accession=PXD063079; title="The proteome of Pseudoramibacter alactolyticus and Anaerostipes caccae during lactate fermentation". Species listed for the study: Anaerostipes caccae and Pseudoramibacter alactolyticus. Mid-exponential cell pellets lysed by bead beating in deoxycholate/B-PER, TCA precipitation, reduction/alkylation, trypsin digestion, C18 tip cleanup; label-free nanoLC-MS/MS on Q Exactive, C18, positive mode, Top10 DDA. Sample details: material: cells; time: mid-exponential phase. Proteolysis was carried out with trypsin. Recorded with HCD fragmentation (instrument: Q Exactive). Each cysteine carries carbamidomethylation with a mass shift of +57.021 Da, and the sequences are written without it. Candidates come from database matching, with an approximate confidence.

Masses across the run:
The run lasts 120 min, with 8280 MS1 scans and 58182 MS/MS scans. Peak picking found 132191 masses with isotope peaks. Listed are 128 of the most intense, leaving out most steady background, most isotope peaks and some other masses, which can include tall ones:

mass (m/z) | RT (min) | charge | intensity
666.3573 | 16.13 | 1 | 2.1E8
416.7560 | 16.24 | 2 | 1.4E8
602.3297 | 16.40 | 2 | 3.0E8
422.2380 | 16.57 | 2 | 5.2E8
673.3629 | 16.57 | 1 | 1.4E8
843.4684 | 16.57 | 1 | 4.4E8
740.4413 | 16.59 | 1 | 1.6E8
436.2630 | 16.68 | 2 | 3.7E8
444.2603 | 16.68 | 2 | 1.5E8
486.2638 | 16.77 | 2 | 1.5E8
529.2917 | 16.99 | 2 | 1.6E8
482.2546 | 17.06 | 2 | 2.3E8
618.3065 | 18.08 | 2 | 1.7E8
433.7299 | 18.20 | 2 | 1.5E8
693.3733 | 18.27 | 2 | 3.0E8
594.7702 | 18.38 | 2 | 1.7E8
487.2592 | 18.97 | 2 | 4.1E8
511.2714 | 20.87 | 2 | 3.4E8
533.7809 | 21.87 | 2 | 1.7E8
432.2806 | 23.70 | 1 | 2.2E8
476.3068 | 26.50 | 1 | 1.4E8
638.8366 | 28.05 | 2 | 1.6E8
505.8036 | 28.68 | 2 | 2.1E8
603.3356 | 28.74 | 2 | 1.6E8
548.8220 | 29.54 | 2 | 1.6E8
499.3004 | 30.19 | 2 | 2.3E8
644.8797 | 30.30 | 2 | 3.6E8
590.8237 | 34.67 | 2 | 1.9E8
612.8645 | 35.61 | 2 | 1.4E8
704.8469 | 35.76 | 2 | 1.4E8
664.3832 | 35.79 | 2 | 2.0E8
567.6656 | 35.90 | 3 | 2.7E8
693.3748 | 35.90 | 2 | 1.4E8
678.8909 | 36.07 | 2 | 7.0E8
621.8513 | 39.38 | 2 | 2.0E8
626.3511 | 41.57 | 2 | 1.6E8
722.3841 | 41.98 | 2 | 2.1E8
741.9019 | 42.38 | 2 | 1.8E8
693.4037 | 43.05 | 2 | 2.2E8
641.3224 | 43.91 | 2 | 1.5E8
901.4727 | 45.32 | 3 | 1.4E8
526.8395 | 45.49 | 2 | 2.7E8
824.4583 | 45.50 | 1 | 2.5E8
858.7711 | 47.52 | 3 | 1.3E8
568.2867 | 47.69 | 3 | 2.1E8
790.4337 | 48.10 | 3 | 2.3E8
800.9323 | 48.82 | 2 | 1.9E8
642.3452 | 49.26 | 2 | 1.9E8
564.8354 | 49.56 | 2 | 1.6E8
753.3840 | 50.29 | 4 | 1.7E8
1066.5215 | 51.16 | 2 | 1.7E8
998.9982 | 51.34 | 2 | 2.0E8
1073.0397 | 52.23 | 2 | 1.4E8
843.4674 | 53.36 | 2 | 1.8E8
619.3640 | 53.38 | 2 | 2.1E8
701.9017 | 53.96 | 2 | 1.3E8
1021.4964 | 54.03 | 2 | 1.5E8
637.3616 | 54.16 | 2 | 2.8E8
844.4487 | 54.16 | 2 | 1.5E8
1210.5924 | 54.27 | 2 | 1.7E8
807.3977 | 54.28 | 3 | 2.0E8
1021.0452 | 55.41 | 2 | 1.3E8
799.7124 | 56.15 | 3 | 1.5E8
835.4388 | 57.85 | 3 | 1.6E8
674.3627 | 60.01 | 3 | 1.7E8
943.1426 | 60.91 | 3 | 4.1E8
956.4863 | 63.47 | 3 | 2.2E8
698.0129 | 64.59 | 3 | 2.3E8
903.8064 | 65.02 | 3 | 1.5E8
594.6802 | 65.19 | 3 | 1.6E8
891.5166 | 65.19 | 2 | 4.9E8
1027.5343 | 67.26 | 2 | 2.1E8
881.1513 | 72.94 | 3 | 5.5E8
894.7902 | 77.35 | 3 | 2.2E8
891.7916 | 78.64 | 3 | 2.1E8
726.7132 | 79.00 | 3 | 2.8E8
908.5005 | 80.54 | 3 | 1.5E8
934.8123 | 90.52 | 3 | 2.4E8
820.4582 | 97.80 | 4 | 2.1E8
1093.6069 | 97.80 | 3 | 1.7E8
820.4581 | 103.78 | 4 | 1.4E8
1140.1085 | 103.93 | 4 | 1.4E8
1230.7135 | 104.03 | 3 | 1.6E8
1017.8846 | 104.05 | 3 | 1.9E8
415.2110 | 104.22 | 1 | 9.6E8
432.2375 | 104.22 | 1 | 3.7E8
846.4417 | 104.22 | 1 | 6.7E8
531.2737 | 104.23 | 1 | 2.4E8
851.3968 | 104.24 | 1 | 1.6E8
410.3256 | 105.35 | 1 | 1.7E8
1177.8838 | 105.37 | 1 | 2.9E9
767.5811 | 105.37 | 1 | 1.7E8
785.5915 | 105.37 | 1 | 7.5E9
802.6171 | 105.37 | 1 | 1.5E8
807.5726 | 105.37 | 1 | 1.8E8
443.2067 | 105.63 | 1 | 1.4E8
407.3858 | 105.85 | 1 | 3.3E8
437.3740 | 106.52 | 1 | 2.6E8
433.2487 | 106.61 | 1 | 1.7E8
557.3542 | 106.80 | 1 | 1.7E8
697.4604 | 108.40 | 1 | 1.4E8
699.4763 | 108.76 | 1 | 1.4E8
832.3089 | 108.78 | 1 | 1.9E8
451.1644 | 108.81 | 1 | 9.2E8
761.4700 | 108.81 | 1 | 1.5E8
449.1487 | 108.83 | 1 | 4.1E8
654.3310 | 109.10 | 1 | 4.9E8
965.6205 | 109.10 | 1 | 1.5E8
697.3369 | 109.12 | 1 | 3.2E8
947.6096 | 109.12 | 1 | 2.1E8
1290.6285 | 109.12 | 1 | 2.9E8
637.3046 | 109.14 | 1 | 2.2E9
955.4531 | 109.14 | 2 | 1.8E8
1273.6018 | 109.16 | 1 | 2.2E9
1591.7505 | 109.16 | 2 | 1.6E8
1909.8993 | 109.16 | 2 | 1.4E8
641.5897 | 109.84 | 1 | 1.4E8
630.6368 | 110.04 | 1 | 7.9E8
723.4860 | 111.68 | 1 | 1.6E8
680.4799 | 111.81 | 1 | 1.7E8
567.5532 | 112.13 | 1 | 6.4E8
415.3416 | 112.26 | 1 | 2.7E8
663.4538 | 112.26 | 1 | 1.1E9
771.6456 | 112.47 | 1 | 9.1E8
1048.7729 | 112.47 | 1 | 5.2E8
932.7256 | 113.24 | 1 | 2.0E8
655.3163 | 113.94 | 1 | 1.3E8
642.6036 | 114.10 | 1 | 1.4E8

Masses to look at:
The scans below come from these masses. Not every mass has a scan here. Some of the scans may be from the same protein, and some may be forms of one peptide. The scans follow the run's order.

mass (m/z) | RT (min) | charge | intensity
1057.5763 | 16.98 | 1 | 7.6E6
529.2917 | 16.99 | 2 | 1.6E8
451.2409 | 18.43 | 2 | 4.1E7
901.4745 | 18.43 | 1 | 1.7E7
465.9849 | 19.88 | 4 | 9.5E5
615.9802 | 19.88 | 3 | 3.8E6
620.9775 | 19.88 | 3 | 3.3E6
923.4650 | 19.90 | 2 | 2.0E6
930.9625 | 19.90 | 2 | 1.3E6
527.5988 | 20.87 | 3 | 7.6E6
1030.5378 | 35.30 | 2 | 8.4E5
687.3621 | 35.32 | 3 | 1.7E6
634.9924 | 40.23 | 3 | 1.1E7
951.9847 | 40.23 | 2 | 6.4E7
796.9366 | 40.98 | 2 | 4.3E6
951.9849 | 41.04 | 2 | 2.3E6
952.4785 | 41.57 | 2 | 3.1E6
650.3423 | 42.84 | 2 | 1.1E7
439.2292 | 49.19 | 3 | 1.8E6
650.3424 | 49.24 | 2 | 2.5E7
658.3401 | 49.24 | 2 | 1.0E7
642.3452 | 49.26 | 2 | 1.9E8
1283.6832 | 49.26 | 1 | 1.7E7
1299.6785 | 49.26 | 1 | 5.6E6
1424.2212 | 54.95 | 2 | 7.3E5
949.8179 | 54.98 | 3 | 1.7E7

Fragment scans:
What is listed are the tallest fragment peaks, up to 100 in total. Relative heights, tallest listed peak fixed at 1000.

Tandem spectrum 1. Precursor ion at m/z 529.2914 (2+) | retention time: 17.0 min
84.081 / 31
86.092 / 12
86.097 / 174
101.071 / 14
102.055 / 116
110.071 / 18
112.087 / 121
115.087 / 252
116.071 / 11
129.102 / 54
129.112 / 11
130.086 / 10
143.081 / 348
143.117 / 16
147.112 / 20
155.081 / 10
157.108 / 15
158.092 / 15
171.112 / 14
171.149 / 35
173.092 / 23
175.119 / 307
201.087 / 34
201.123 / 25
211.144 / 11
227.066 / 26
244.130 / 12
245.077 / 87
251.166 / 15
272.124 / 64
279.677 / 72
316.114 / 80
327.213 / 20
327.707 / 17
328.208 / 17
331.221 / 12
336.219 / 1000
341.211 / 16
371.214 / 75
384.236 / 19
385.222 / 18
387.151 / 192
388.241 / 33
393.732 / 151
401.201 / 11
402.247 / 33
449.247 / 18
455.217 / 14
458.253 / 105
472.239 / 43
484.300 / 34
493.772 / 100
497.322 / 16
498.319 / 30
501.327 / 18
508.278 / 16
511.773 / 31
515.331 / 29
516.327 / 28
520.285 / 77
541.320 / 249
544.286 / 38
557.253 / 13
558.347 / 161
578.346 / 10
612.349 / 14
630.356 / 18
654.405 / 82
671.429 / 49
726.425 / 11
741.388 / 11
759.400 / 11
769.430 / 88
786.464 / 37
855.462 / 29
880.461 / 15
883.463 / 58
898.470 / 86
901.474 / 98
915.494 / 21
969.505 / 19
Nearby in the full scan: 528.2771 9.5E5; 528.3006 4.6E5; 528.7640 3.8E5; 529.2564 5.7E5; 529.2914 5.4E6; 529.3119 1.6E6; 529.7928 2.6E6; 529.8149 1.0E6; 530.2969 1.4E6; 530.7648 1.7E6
Peaks accounted for:
imm. L/I: 86.10
imm. E: 102.06
imm. R-NH3: 112.09
a2+: 115.09
imm. R: 129.11
b2+: 143.08
int IG-CO: 143.12
y1-H2O+: 157.11
y1-NH3+: 158.09
int IG: 171.11
int AE-CO: 173.09
y1+: 175.12
int AE: 201.09
int ED-H2O: 227.07
a3+: 244.13
int ED: 245.08
b3+: 272.12
y5++: 279.68
int AED: 316.11
int LGR: 327.21
y6-NH3++: 327.71
y2+: 331.22
y6++: 336.22
y3-NH3+: 371.21
int GLGR: 384.24
y7-NH3++: 385.22
b4+: 387.15
y3+: 388.24
y7++: 393.73
y8-H2O++: 449.25
y8++: 458.25
y4-NH3+: 484.30
y9++: 493.77
y4+: 501.33
precursor-H2O++: 520.29
y5-NH3+: 541.32
b6+: 557.25
y5+: 558.35
y6-NH3+: 654.41
y6+: 671.43
y7-NH3+: 769.43
y7+: 786.46
a9+: 855.46
b9+: 883.46
y8-NH3+: 898.47
y8+: 915.49
y9-NH3+: 969.51
Peptide candidates:
1. AAEDIGLGRR (prob. 99%)

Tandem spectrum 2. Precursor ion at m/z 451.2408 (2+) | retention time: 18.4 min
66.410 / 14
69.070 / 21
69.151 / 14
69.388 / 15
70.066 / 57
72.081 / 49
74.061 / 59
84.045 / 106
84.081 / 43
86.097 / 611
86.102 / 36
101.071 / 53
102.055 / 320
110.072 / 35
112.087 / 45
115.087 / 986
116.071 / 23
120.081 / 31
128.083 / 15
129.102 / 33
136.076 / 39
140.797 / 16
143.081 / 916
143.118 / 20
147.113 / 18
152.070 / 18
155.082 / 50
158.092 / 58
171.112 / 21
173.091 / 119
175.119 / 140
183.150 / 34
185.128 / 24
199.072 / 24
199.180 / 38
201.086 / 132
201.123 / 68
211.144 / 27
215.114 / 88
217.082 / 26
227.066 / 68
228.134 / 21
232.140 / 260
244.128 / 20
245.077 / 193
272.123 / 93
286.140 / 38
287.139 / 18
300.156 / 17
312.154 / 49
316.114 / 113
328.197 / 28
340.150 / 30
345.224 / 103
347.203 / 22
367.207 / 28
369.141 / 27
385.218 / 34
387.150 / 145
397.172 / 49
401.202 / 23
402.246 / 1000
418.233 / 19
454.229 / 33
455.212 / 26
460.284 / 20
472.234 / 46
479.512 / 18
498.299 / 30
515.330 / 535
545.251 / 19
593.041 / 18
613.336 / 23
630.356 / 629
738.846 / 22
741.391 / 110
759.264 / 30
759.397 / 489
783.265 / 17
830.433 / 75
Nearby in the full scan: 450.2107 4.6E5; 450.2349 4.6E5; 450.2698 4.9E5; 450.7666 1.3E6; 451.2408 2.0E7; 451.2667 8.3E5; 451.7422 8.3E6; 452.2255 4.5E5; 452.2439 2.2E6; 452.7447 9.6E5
Compared with scan 1, this peptide measures about 156.10 Da lighter. Recurring here: scan 1's b2+, b3+, b4+ and y1+. Moved by the same mass: scan 1's y3+ to 232.14 (y2+ here), y4+ to 345.22 (y3+ here), y5+ to 402.25 (y4+ here), y6+ to 515.33 (y5+ here), y7+ to 630.36 (y6+ here).
Peaks accounted for:
imm. E-H2O: 84.05
imm. L/I: 86.10
imm. E: 102.06
imm. R-NH3: 112.09
a2+: 115.09
b2+: 143.08
int IG-CO: 143.12
y1-NH3+: 158.09
int IG: 171.11
int AE-CO: 173.09
y1+: 175.12
int AE: 201.09
y2-NH3+: 215.11
int ED-CO: 217.08
int ED-H2O: 227.07
int GLG: 228.13
y2+: 232.14
a3+: 244.13
int ED: 245.08
b3+: 272.12
int DIG: 286.14
int AED: 316.11
y3-NH3+: 328.20
y3+: 345.22
b4-H2O+: 369.14
y4-NH3+: 385.22
b4+: 387.15
y4+: 402.25
y5-NH3+: 498.30
y5+: 515.33
y6-NH3+: 613.34
y6+: 630.36
y7-H2O+: 741.39
y7+: 759.40
y8+: 830.43
Peptide candidates:
1. AAEDIGLGR (prob. 99%)

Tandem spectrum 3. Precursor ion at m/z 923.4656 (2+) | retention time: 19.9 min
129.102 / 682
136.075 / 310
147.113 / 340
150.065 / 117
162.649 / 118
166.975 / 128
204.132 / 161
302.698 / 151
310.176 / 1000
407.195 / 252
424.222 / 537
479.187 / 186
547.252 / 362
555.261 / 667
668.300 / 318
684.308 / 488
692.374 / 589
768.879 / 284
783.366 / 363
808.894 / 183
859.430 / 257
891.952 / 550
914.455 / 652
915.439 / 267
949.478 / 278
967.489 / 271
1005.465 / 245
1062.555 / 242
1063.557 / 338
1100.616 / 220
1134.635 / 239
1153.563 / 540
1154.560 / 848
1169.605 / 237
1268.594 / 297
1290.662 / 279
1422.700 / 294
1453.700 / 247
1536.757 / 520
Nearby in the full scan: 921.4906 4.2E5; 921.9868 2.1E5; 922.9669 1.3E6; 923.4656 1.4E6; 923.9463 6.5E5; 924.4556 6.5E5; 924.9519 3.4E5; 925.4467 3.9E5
Peaks accounted for:
y1-H2O+: 129.10
imm. Y: 136.08
y1+: 147.11
y2+: 310.18
y3-NH3+: 407.20
y3+: 424.22
b5-NH3+: 547.25
y4+: 555.26
y5+: 684.31
b6+: 692.37
y6+: 783.37
precursor-NH3++: 914.46
b9+: 949.48
y8+: 967.49
b10+: 1062.56
b10+ isotope: 1063.56
y10+: 1153.56
y10+ isotope: 1154.56
b12+: 1290.66
Peptide candidates:
1. KTYGNKGEAIVEMNYK with an M+1 precursor (prob. 98%)

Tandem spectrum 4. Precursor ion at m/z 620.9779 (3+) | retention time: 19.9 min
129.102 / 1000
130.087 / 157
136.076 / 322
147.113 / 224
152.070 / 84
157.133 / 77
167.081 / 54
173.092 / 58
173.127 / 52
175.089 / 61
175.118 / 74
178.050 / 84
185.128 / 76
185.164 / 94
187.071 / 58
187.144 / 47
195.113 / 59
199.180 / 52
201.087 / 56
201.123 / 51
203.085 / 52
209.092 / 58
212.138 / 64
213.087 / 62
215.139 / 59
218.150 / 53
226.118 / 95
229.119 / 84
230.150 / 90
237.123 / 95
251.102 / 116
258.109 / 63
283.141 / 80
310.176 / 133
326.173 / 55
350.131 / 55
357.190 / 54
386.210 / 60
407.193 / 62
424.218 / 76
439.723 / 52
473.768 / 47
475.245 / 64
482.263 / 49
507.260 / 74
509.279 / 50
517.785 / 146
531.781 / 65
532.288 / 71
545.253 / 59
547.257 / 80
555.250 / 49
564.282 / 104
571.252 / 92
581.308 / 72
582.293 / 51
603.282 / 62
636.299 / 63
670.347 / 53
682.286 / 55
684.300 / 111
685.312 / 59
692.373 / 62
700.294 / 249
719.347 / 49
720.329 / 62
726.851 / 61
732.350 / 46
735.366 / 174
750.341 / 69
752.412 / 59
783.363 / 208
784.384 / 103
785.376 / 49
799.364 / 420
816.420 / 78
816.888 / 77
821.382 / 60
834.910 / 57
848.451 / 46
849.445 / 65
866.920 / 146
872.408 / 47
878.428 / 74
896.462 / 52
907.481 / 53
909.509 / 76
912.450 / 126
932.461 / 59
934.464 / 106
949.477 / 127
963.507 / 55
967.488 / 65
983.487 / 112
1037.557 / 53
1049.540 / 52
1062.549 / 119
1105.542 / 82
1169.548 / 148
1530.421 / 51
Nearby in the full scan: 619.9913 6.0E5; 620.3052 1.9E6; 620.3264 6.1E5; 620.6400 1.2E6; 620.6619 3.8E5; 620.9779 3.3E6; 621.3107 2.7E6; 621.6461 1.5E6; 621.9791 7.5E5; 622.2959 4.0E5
Peaks accounted for:
y1-H2O+: 129.10
y1-NH3+: 130.09
imm. Y: 136.08
y1+: 147.11
b2-H2O+: 212.14
b2+: 230.15
int GEA: 258.11
y2+: 310.18
int GNKG: 357.19
y3-NH3+: 407.19
y3+: 424.22
b8++: 439.72
b9++: 475.25
y4-CH4SO+: 507.26
b10++: 531.78
b5-NH3+: 547.26
b5+: 564.28
y4+: 571.25
b11++: 581.31
y5-CH4SO+: 636.30
y5-H2O+: 682.29
b6+: 692.37
y5+: 700.29
b13++: 719.35
y6-CH4SO+: 735.37
y6+: 799.36
y15-CH4SO++: 834.91
y7-CH4SO+: 848.45
y15++: 866.92
b8+: 878.43
y7+: 912.45
b9-NH3+: 932.46
b9+: 949.48
y8+: 983.49
b10+: 1062.55
y10+: 1169.55
Peptide candidates:
1. KTYGNKGEAIVEM[Oxidation]NYK (prob. 99%)

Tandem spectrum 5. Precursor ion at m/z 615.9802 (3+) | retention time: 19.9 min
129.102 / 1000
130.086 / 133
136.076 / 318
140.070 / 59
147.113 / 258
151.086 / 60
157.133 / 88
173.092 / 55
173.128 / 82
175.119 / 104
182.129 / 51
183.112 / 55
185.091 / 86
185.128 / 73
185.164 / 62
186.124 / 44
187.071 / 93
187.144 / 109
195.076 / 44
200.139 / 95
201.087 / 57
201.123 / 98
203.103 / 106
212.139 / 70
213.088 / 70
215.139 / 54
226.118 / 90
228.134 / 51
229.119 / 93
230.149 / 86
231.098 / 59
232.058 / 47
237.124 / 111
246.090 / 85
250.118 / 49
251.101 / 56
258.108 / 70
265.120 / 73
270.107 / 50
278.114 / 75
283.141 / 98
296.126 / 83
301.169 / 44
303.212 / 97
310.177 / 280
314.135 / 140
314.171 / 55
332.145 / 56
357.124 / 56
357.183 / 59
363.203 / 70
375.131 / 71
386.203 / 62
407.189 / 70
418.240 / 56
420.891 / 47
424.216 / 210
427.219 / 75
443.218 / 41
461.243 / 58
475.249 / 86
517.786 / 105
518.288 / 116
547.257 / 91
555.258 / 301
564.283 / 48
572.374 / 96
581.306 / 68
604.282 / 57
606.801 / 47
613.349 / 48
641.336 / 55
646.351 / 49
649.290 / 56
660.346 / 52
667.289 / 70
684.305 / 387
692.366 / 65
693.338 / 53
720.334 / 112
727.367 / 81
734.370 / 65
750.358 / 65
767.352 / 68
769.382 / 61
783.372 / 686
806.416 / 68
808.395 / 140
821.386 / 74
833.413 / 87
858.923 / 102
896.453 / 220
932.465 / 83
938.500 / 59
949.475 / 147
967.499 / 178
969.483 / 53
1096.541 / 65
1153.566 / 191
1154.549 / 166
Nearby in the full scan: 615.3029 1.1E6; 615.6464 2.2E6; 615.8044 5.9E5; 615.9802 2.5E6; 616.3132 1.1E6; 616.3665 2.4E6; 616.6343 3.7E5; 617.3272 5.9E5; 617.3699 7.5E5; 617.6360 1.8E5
Peaks accounted for:
y1-H2O+: 129.10
y1-NH3+: 130.09
imm. Y: 136.08
y1+: 147.11
int AI-CO: 157.13
int EA-CO: 173.09
int AI: 185.13
int KG: 186.12
int GE: 187.07
int EA: 201.09
int VE-CO: 201.12
b2-H2O+: 212.14
int VE: 229.12
b2+: 230.15
int TY-CO: 237.12
int MN: 246.09
int NY-CO: 250.12
int GEA: 258.11
int TY: 265.12
int NY: 278.11
y2+: 310.18
int EAI: 314.17
int EMN-H2O: 357.12
int EMN: 375.13
int KGEA: 386.20
y3-NH3+: 407.19
y3+: 424.22
b9++: 475.25
b5-NH3+: 547.26
y4+: 555.26
b5+: 564.28
b11++: 581.31
y11++: 641.34
y5-NH3+: 667.29
y5+: 684.31
b6+: 692.37
y6+: 783.37
y14++: 808.40
y15++: 858.92
y7+: 896.45
b9-NH3+: 932.47
b9+: 949.48
y8+: 967.50
y9+: 1096.54
y10+: 1153.57
Peptide candidates:
1. KTYGNKGEAIVEMNYK with an M+1 precursor (prob. 99%)

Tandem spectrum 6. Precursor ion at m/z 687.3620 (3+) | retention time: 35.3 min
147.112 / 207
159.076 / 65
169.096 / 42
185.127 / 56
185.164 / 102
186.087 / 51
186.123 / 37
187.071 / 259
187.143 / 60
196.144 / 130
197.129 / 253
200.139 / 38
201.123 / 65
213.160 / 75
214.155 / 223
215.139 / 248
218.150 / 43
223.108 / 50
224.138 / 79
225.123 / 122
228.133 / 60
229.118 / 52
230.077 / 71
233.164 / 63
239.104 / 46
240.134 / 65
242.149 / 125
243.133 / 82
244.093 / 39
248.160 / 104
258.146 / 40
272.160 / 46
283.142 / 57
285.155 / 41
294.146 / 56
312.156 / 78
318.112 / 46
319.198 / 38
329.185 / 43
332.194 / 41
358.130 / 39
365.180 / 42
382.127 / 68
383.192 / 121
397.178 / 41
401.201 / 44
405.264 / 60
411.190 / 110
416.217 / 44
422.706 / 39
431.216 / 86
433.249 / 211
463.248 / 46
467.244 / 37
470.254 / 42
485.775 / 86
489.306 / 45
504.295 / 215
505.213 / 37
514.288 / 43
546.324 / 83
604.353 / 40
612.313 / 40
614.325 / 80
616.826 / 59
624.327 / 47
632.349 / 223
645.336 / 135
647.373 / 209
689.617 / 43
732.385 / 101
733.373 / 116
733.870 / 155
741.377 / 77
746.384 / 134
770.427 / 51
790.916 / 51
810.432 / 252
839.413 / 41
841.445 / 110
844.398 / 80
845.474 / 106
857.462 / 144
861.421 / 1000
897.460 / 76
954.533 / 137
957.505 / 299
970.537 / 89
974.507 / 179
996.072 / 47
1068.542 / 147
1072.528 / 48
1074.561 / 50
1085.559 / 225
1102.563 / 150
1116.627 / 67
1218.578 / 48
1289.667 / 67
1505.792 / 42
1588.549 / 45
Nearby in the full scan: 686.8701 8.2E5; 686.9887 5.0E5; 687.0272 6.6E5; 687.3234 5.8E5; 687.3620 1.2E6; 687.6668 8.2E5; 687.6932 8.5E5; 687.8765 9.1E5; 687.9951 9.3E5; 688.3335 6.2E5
Peaks accounted for:
y1+: 147.11
int IA: 185.13
int NA: 186.09
int TI-CO: 187.14
int TI-H2O: 197.13
int IN-CO: 200.14
int DI-CO: 201.12
int IQ-CO: 214.16
int TI: 215.14
int IN: 228.13
int DI: 229.12
int ND: 230.08
int IQ: 242.15
y2+: 248.16
y3+: 319.20
a3+: 405.26
y4-NH3+: 416.22
b7-NH3++: 422.71
b7++: 431.22
b3+: 433.25
y8-H2O++: 470.25
b4+: 504.30
y5+: 546.32
a5+: 604.35
b5+: 632.35
y6+: 647.37
b6+: 746.38
y7+: 810.43
b7-NH3+: 844.40
b7+: 861.42
b15-H2O++: 897.46
y8+: 957.51
b8+: 974.51
y9-NH3+: 1068.54
a9+: 1074.56
y9+: 1085.56
b9+: 1102.56
Peptide candidates:
1. RYIAQNDIQFYTINATK with an M+1 precursor (prob. 99%)

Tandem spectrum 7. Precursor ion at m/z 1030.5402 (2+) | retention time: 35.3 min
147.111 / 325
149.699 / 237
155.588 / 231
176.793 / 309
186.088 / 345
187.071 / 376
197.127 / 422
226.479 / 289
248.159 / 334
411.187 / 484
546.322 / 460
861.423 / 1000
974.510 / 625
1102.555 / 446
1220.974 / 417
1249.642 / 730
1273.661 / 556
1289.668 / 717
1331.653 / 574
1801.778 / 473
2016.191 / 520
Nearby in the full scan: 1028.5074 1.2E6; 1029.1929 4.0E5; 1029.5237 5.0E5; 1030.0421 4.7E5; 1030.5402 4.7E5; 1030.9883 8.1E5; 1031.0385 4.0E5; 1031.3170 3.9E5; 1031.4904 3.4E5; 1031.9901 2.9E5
Peaks accounted for:
y1+: 147.11
y2+: 248.16
y5+: 546.32
b7+: 861.42
b8+: 974.51
b9+: 1102.56
b10+: 1249.64
Peptide candidates:
1. RYIAQNDIQFYTINATK with an M+1 precursor (prob. 90%)

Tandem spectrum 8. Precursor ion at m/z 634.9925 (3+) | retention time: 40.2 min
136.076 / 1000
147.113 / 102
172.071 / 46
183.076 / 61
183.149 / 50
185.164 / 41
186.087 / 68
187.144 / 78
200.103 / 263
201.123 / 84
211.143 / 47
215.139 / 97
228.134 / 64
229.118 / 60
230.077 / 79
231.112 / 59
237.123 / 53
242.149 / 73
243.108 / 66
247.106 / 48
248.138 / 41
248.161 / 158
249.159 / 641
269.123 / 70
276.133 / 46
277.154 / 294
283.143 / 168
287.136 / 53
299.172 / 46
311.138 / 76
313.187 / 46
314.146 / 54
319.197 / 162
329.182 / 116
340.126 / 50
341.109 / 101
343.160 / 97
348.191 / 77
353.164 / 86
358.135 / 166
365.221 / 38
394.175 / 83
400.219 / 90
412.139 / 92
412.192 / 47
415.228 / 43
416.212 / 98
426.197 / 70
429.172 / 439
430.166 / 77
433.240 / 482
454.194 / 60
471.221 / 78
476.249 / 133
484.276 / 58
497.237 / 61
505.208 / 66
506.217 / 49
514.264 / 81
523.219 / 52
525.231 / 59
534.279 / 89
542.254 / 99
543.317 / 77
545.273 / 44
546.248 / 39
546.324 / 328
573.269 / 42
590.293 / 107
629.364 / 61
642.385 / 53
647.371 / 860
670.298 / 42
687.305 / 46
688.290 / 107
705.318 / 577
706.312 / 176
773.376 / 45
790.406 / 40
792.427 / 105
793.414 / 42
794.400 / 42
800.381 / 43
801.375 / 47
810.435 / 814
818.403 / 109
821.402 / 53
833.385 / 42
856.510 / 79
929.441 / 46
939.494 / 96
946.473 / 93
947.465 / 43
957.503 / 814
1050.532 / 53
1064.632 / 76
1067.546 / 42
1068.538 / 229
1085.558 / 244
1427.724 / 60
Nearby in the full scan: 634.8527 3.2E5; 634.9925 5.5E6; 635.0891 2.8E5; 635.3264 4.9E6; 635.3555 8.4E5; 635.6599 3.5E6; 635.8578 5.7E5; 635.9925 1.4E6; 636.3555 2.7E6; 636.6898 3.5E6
Peaks accounted for:
imm. Y: 136.08
y1+: 147.11
int NA: 186.09
int TI-CO: 187.14
int AQ: 200.10
int DI-CO: 201.12
int TI: 215.14
int IN: 228.13
int DI: 229.12
int ND: 230.08
int IQ: 242.15
int QN: 243.11
int QF-CO: 248.14
y2+: 248.16
a2+: 249.16
int NAT-H2O: 269.12
int QF: 276.13
b2+: 277.15
int FY-CO: 283.14
int NAT: 287.14
int INA: 299.17
int FY: 311.14
int IAQ: 313.19
int AQN: 314.15
y3+: 319.20
int TIN: 329.18
int NDI: 343.16
b3+: 348.19
int QND: 358.14
int TINA: 400.22
y4-H2O+: 415.23
y4-NH3+: 416.21
int AQND: 429.17
y4+: 433.24
int QNDI: 471.22
b4+: 476.25
y9-H2O++: 534.28
y5+: 546.32
b5-NH3+: 573.27
b5+: 590.29
y6-H2O+: 629.36
y6+: 647.37
b6-H2O+: 687.31
b6-NH3+: 688.29
b6+: 705.32
a7+: 790.41
y7-H2O+: 792.43
y7-NH3+: 793.41
b7-NH3+: 801.38
y7+: 810.44
b7+: 818.40
b8-NH3+: 929.44
y8-H2O+: 939.49
y8+: 957.50
y9-H2O+: 1067.55
y9-NH3+: 1068.54
y9+: 1085.56
y12+: 1427.72
Peptide candidates:
1. YIAQNDIQFYTINATK (prob. 99%)

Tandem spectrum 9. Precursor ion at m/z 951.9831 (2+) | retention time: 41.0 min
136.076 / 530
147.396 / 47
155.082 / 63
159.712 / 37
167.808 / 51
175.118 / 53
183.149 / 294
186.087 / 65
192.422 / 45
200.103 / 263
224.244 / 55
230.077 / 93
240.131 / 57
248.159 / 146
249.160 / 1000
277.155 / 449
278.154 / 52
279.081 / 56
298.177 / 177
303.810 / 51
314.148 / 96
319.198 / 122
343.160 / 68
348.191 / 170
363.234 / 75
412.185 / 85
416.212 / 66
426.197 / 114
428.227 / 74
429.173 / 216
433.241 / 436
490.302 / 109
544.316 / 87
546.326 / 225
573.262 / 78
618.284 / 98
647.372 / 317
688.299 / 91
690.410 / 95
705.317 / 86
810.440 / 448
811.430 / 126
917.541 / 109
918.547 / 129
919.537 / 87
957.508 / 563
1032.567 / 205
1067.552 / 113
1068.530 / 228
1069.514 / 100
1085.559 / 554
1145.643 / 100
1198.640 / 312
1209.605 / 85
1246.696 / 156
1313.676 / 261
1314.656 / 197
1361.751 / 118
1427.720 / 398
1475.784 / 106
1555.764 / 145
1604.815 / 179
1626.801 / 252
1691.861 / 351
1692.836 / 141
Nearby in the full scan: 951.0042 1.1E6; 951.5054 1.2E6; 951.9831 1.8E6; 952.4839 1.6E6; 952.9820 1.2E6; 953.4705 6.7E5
Same neutral mass as scan 8, in a different charge state. The peaks in common include that scan's y3+, y4+, y5+, y6+, y7+, y8+, y9+ and y12+.
Peaks accounted for:
imm. Y: 136.08
int NA: 186.09
int AQ: 200.10
int ND: 230.08
y2+: 248.16
a2+: 249.16
b2+: 277.16
int AQN: 314.15
y3+: 319.20
int NDI: 343.16
b3+: 348.19
int FYT: 412.19
y4-NH3+: 416.21
int AQND: 429.17
y4+: 433.24
y5+: 546.33
b5-NH3+: 573.26
y6+: 647.37
b6-NH3+: 688.30
b6+: 705.32
y7+: 810.44
y8+: 957.51
y9-H2O+: 1067.55
y9-NH3+: 1068.53
y9+: 1085.56
y10+: 1198.64
y11+: 1313.68
y12+: 1427.72
y13+: 1555.76
y14+: 1626.80
Peptide candidates:
1. YIAQNDIQFYTINATK (prob. 99%)

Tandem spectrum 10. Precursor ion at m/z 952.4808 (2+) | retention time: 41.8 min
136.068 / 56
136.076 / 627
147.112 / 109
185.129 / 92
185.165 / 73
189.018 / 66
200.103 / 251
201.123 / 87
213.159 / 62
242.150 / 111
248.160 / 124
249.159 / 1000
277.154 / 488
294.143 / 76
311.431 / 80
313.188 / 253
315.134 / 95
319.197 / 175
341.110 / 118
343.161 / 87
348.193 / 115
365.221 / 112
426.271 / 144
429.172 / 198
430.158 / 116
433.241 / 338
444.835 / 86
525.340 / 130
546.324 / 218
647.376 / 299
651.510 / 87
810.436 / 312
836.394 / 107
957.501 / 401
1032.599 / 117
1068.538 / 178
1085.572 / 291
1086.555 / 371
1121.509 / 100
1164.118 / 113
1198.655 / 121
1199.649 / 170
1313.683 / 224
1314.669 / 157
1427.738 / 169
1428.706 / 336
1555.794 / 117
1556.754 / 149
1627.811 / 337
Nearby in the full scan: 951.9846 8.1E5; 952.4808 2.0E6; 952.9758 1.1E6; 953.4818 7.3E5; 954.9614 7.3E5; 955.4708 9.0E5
Compared with scan 8, this peptide measures about 0.99 Da heavier. The peaks in common include scan 8's y2+, y3+, y4+, y5+, y6+, y7+, y8+ and y9+. Moved by the same mass: scan 8's y12+ to 1428.71.
Peaks accounted for:
imm. Y: 136.08
y1+: 147.11
int IA: 185.13
int AQ: 200.10
int IQ: 242.15
y2+: 248.16
a2+: 249.16
b2+: 277.15
int IAQ: 313.19
y3+: 319.20
b3+: 348.19
int AQN[Deamidated]D: 430.16
y4+: 433.24
y5+: 546.32
y6+: 647.38
y7+: 810.44
y8+: 957.50
y9-NH3+: 1068.54
y9+: 1085.57
y10+: 1198.66
y10+ isotope: 1199.65
y11+: 1313.68
y12+: 1428.71
y13+: 1556.75
y14+: 1627.81
Peptide candidates:
1. YIAQN[Deamidated]DIQFYTINATK (prob. 80%)
2. YIAQ[Deamidated]NDIQFYTINATK (prob. 10%)
3. YIAQNDIQFYTINATK with an M+1 precursor (prob. 5%)

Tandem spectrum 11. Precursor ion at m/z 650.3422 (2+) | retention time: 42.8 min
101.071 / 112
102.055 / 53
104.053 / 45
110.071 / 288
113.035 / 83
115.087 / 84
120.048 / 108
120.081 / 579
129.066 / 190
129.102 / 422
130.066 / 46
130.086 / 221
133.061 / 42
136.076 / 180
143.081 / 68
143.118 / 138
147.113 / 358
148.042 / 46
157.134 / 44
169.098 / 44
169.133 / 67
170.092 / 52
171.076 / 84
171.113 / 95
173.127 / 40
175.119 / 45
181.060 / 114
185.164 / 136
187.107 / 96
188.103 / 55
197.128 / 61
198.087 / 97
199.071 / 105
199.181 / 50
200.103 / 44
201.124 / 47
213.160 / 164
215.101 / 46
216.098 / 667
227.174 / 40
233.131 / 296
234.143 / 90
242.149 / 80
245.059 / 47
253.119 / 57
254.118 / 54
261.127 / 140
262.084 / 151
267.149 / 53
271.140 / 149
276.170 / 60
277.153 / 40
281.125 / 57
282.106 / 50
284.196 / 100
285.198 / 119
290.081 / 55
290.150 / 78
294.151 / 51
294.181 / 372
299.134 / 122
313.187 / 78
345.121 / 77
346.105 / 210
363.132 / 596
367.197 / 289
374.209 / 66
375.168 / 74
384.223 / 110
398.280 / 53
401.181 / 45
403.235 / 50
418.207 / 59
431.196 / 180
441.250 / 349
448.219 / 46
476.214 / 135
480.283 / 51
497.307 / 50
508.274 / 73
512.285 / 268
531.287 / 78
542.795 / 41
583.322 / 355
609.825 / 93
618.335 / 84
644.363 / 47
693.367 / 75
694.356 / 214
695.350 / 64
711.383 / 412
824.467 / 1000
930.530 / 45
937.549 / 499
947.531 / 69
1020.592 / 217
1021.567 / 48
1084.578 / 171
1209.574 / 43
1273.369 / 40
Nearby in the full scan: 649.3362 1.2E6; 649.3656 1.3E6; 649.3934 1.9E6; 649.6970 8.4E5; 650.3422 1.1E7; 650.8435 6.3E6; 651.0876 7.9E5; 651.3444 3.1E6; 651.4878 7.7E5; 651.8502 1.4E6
Peaks accounted for:
imm. Q: 101.07
imm. M: 104.05
int AA-CO: 115.09
imm. F: 120.08
y1-H2O+: 129.10
y1-NH3+: 130.09
int AA: 143.08
y1+: 147.11
a2+: 188.10
b2-H2O+: 198.09
b2-NH3+: 199.07
int IL-CO: 199.18
int QA: 200.10
b2+: 216.10
int IL: 227.17
int M[Oxidation]I-CO: 233.13
int LQ: 242.15
int M[Oxidation]I: 261.13
int NM[Oxidation]: 262.08
int QAA: 271.14
y2-H2O+: 276.17
y2-NH3+: 277.15
int AAF: 290.15
y2+: 294.18
b3-CH4SO+: 299.13
int LQA: 313.19
b3-H2O+: 345.12
b3-NH3+: 346.11
b3+: 363.13
int M[Oxidation]IL: 374.21
int NM[Oxidation]I: 375.17
int LQAA: 384.22
int QAAF: 418.21
y3+: 441.25
a4+: 448.22
b4+: 476.21
y4+: 512.29
y9++: 542.80
y5+: 583.32
y6-NH3+: 694.36
y6+: 711.38
y7+: 824.47
y8+: 937.55
y9-CH4SO+: 1020.59
y9+: 1084.58
Peptide candidates:
1. TNM[Oxidation]ILQAAFFK (prob. 99%)

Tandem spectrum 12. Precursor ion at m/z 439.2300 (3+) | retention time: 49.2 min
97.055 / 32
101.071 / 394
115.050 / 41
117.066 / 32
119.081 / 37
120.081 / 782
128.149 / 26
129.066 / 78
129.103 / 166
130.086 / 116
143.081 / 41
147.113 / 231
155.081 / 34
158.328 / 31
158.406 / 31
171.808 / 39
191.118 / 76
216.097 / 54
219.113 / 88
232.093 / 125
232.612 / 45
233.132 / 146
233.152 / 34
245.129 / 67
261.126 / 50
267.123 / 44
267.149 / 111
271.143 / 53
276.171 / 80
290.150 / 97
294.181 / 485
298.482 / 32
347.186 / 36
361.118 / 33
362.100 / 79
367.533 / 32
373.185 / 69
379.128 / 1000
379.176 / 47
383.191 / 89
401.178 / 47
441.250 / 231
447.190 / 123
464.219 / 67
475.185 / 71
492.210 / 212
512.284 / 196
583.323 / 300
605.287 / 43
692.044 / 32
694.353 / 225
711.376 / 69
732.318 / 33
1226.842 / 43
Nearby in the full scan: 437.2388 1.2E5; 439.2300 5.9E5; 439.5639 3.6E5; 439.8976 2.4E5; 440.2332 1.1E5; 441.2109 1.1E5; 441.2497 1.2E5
Against scan 11, the neutral mass is about 16.00 Da heavier. Shared peaks include scan 11's b2+, y1+, y2+, y3+, y4+, y5+ and y6+. Moved by the same mass: scan 11's b3+ to 379.13, b4+ to 492.21.
Peaks accounted for:
imm. Q: 101.07
imm. F: 120.08
y1-H2O+: 129.10
y1-NH3+: 130.09
int AA: 143.08
y1+: 147.11
int AF-CO: 191.12
b2+: 216.10
int AF: 219.11
y2-H2O+: 276.17
int AAF: 290.15
y2+: 294.18
b3-H2O+: 361.12
b3-NH3+: 362.10
y9+++: 367.53
b3+: 379.13
y3+: 441.25
a4+: 464.22
b4-NH3+: 475.19
b4+: 492.21
y4+: 512.28
y5+: 583.32
b5+: 605.29
y6-NH3+: 694.35
y6+: 711.38
Peptide candidates:
1. TNM[Dioxidation]ILQAAFFK (prob. 90%)

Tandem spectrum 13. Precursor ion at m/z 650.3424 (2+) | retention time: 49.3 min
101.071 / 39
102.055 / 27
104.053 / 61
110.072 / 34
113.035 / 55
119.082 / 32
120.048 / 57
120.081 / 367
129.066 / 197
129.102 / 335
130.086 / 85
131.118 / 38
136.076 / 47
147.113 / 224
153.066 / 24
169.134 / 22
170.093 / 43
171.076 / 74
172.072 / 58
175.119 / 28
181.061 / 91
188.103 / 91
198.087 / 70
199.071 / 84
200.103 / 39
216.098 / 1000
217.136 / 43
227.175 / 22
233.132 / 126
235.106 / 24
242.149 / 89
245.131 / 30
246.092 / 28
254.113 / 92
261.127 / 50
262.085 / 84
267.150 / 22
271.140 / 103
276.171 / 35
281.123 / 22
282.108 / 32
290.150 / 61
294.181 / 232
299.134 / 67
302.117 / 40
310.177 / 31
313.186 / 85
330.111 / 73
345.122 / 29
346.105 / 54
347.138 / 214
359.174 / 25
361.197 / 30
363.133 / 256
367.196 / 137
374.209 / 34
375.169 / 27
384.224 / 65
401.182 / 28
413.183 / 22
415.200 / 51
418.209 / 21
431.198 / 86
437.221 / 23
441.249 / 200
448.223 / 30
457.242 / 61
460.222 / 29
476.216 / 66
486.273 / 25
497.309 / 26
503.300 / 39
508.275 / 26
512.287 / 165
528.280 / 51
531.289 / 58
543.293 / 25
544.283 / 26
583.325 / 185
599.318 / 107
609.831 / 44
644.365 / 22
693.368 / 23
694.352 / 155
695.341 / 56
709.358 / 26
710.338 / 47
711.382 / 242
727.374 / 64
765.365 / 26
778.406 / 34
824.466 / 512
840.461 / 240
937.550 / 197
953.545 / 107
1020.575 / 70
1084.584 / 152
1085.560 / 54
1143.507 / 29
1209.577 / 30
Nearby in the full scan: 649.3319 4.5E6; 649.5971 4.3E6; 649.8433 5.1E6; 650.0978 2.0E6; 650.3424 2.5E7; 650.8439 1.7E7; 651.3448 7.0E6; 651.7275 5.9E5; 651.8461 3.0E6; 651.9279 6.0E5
The same precursor as scan 11, but 6 min later. Recurring here: that scan's y2+, y3+, y4+, y5+, y6+, y7+, y8+ and y9+.
Peaks accounted for:
imm. Q: 101.07
imm. M: 104.05
imm. F: 120.08
y1-H2O+: 129.10
y1-NH3+: 130.09
y1+: 147.11
a2+: 188.10
b2-H2O+: 198.09
b2-NH3+: 199.07
int QA: 200.10
b2+: 216.10
int IL: 227.18
int M[Oxidation]I-CO: 233.13
int LQ: 242.15
int M[Oxidation]I: 261.13
int NM[Oxidation]: 262.09
int QAA: 271.14
y2-H2O+: 276.17
int AAF: 290.15
y2+: 294.18
b3-CH4SO+: 299.13
int LQA: 313.19
b3-H2O+: 345.12
b3-NH3+: 346.11
b3+: 363.13
int M[Oxidation]IL: 374.21
int NM[Oxidation]I: 375.17
int LQAA: 384.22
int QAAF: 418.21
int AAFF: 437.22
y3+: 441.25
a4+: 448.22
b4+: 476.22
y4+: 512.29
y5+: 583.33
y6-NH3+: 694.35
y6+: 711.38
y7+: 824.47
y8+: 937.55
y9+: 1084.58
Peptide candidates:
1. TNM[Oxidation]ILQAAFFK (prob. 99%)

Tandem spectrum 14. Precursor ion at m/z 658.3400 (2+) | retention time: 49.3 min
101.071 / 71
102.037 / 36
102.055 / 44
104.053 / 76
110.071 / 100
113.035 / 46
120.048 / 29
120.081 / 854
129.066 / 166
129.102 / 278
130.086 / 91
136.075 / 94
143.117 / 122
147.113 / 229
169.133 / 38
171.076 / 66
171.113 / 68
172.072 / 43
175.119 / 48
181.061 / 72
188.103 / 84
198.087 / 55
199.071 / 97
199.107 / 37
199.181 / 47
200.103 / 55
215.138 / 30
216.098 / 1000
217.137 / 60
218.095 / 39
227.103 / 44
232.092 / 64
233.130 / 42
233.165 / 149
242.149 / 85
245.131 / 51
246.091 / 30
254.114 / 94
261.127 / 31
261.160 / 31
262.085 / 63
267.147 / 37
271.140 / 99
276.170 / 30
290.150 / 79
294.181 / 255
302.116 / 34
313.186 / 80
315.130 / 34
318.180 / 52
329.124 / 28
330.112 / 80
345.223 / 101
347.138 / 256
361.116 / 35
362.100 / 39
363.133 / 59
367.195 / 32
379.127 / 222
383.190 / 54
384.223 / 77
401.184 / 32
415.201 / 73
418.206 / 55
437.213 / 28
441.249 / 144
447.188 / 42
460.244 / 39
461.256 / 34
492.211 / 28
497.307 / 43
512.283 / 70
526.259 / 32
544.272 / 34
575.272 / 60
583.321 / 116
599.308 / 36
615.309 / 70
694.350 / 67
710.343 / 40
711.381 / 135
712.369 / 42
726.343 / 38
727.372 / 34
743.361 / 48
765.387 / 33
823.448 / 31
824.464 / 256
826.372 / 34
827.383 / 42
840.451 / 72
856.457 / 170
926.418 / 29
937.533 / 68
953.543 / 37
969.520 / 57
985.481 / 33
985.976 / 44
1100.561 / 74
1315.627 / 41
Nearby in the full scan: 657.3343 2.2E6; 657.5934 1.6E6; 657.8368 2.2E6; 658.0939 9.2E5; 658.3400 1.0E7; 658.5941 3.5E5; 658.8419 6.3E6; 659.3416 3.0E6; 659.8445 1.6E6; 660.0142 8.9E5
The same neutral mass as scan 12, at another charge and at about the same time. Shared peaks include that scan's b3+, b4+, y1+, y2+, y3+, y4+, y5+ and y6+.
Peaks accounted for:
imm. Q: 101.07
imm. M: 104.05
imm. F: 120.08
y1-H2O+: 129.10
y1-NH3+: 130.09
y1+: 147.11
a2+: 188.10
b2-H2O+: 198.09
b2-NH3+: 199.07
int QA: 200.10
b2+: 216.10
int LQ: 242.15
int QAA: 271.14
y2-H2O+: 276.17
int AAF: 290.15
y2+: 294.18
int LQA: 313.19
b3-H2O+: 361.12
b3-NH3+: 362.10
b3+: 379.13
int LQAA: 384.22
int QAAF: 418.21
y3+: 441.25
b4+: 492.21
y4+: 512.28
y5+: 583.32
y6-NH3+: 694.35
y6+: 711.38
y7+: 824.46
Peptide candidates:
1. TNM[Dioxidation]ILQAAFFK (prob. 90%)

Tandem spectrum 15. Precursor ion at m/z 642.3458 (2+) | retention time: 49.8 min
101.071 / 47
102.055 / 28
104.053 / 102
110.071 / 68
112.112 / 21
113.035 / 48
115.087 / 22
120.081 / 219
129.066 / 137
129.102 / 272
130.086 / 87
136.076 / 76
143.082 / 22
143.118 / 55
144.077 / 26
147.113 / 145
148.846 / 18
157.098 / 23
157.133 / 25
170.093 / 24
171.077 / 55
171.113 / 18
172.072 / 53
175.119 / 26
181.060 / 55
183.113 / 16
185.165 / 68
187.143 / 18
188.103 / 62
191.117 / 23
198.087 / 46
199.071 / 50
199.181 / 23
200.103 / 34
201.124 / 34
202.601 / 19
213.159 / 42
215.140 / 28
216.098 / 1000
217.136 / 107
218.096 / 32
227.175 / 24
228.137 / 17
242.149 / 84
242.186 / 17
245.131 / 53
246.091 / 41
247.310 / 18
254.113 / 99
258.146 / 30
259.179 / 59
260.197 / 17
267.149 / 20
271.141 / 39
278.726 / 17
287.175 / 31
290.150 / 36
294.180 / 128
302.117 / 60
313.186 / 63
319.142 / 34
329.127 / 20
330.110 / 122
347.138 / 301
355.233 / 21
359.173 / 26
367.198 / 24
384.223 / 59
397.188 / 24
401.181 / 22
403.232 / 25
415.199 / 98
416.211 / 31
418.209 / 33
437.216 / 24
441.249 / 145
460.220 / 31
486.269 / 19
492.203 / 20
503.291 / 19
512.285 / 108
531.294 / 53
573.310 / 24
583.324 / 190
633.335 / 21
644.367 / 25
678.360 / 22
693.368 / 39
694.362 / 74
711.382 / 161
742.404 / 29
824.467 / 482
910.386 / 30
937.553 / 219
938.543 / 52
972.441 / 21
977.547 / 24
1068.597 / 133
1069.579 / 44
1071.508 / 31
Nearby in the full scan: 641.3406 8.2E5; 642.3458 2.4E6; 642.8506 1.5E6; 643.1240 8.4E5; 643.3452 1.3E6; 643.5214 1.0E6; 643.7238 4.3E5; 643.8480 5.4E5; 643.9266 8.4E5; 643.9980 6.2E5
Relative to scan 11, this peptide measures about 15.99 Da lighter. Shared peaks include that scan's y1+, y2+, y3+, y4+, y5+, y6+, y7+ and y8+. Moved by the same mass: that scan's b3+ to 347.14, b4+ to 460.22, y9+ to 1068.60.
Peaks accounted for:
imm. Q: 101.07
imm. M: 104.05
int AA-CO: 115.09
imm. F: 120.08
y1-H2O+: 129.10
y1-NH3+: 130.09
int AA: 143.08
y1+: 147.11
a2+: 188.10
b2-H2O+: 198.09
b2-NH3+: 199.07
int IL-CO: 199.18
int QA: 200.10
b2+: 216.10
int MI-CO: 217.14
int NM-CO: 218.10
int IL: 227.18
int LQ: 242.15
int MI: 245.13
int NM: 246.09
int QAA: 271.14
int AAF: 290.15
y2+: 294.18
int LQA: 313.19
a3+: 319.14
b3-H2O+: 329.13
b3-NH3+: 330.11
b3+: 347.14
int ILQ: 355.23
int NMI: 359.17
int LQAA: 384.22
int QAAF: 418.21
int AAFF: 437.22
y3+: 441.25
b4+: 460.22
y4+: 512.29
b5+: 573.31
y5+: 583.32
precursor-H2O++: 633.34
y6-NH3+: 694.36
y6+: 711.38
y7+: 824.47
y8+: 937.55
y9+: 1068.60
Peptide candidates:
1. TNMILQAAFFK (prob. 99%)

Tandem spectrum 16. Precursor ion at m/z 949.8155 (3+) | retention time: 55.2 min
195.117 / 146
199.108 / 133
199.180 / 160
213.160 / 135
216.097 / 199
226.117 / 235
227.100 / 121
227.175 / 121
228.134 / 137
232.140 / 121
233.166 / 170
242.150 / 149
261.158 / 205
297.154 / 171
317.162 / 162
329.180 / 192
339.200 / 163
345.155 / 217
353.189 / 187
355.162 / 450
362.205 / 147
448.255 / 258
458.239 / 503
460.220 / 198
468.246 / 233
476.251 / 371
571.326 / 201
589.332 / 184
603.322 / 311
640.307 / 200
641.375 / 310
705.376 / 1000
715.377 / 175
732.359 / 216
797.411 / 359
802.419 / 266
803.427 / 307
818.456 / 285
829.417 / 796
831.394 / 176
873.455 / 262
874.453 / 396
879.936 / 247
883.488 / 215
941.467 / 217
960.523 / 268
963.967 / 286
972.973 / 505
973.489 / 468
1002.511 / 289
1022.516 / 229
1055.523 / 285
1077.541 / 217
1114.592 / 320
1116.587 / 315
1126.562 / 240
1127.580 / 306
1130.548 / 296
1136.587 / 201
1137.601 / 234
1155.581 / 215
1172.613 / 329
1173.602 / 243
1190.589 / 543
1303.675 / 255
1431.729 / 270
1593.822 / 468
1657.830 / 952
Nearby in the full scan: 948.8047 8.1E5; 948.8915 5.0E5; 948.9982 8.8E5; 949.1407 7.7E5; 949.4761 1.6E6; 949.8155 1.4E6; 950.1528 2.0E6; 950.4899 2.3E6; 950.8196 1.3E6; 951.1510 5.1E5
Peaks accounted for:
int TP: 199.11
int LL-CO: 199.18
b3+: 216.10
int LL: 227.18
int LN: 228.13
int FL-CO: 233.17
int FL: 261.16
int LNT: 329.18
b4-H2O+: 345.16
y6++: 353.19
int PEQ: 355.16
int TFL: 362.21
a5+: 448.26
b5-H2O+: 458.24
int PEQI: 468.25
b5+: 476.25
b6-H2O+: 571.33
b6+: 589.33
y6-CH4SO+: 641.38
y6+: 705.38
y14-CH4SO++: 797.41
y7+: 818.46
y14++: 829.42
y15++: 879.94
y16-H2O++: 963.97
y16++: 972.97
y17++: 1022.52
b11-H2O+: 1172.61
b11-NH3+: 1173.60
y10+: 1190.59
y11+: 1303.68
y12+: 1431.73
y14-CH4SO+: 1593.82
b15+: 1657.83
Peptide candidates:
1. GGTFLLNTVWTPEQINEELPASM[Oxidation]KR (prob. 99%)
Apparently also in the isolation window: AGIKPEDVDEVLM[Oxidation]GCVLQAAQGQSVGR, charge 3, m/z 948.47; its peaks: y2+ 232.14, b3+ 242.15, y6+ 603.32, y8+ 802.42, y9+ 873.46, y11+ 1114.59

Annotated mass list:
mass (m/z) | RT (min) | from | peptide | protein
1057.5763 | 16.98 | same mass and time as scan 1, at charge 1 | AAEDIGLGRR | nifJ
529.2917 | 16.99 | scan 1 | AAEDIGLGRR | nifJ
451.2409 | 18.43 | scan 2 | AAEDIGLGR | nifJ
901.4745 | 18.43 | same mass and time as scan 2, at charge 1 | AAEDIGLGR | nifJ
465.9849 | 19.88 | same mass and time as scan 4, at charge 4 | KTYGNKGEAIVEM[Oxidation]NYK | nifJ
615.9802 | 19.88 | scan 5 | KTYGNKGEAIVEMNYK with an M+1 precursor | nifJ
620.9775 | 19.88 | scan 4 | KTYGNKGEAIVEM[Oxidation]NYK | nifJ
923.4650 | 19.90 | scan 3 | KTYGNKGEAIVEMNYK with an M+1 precursor | nifJ
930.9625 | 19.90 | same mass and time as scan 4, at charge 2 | KTYGNKGEAIVEM[Oxidation]NYK | nifJ
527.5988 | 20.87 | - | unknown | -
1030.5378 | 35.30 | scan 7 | RYIAQNDIQFYTINATK with an M+1 precursor | nifJ
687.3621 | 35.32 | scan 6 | RYIAQNDIQFYTINATK with an M+1 precursor | nifJ
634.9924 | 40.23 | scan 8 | YIAQNDIQFYTINATK | nifJ
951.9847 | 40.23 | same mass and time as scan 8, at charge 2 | YIAQNDIQFYTINATK | nifJ
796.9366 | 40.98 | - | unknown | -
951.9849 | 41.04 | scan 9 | YIAQNDIQFYTINATK | nifJ
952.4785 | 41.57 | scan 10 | YIAQN[Deamidated]DIQFYTINATK (modification uncertain) | nifJ
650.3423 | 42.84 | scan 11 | TNM[Oxidation]ILQAAFFK | nifJ
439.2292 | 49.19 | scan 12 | TNM[Dioxidation]ILQAAFFK | nifJ
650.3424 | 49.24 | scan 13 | TNM[Oxidation]ILQAAFFK | nifJ
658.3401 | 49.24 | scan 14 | TNM[Dioxidation]ILQAAFFK | nifJ
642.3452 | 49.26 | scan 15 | TNMILQAAFFK | nifJ
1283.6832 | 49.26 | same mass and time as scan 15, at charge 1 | TNMILQAAFFK | nifJ
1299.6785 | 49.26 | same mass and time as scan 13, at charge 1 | TNM[Oxidation]ILQAAFFK | nifJ
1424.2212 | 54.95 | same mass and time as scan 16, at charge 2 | GGTFLLNTVWTPEQINEELPASM[Oxidation]KR | nifJ
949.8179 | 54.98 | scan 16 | GGTFLLNTVWTPEQINEELPASM[Oxidation]KR | nifJ

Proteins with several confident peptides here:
- Scans 1, 2, 3, 4, 5, 6, 7, 8, 9, 10, 11, 12, 13, 14, 15 and 16: 7 peptides of Pyruvate:ferredoxin oxidoreductase (nifJ, E6MEU9). These scans cover residues 511-572 and 592-607 of its 1175 residues.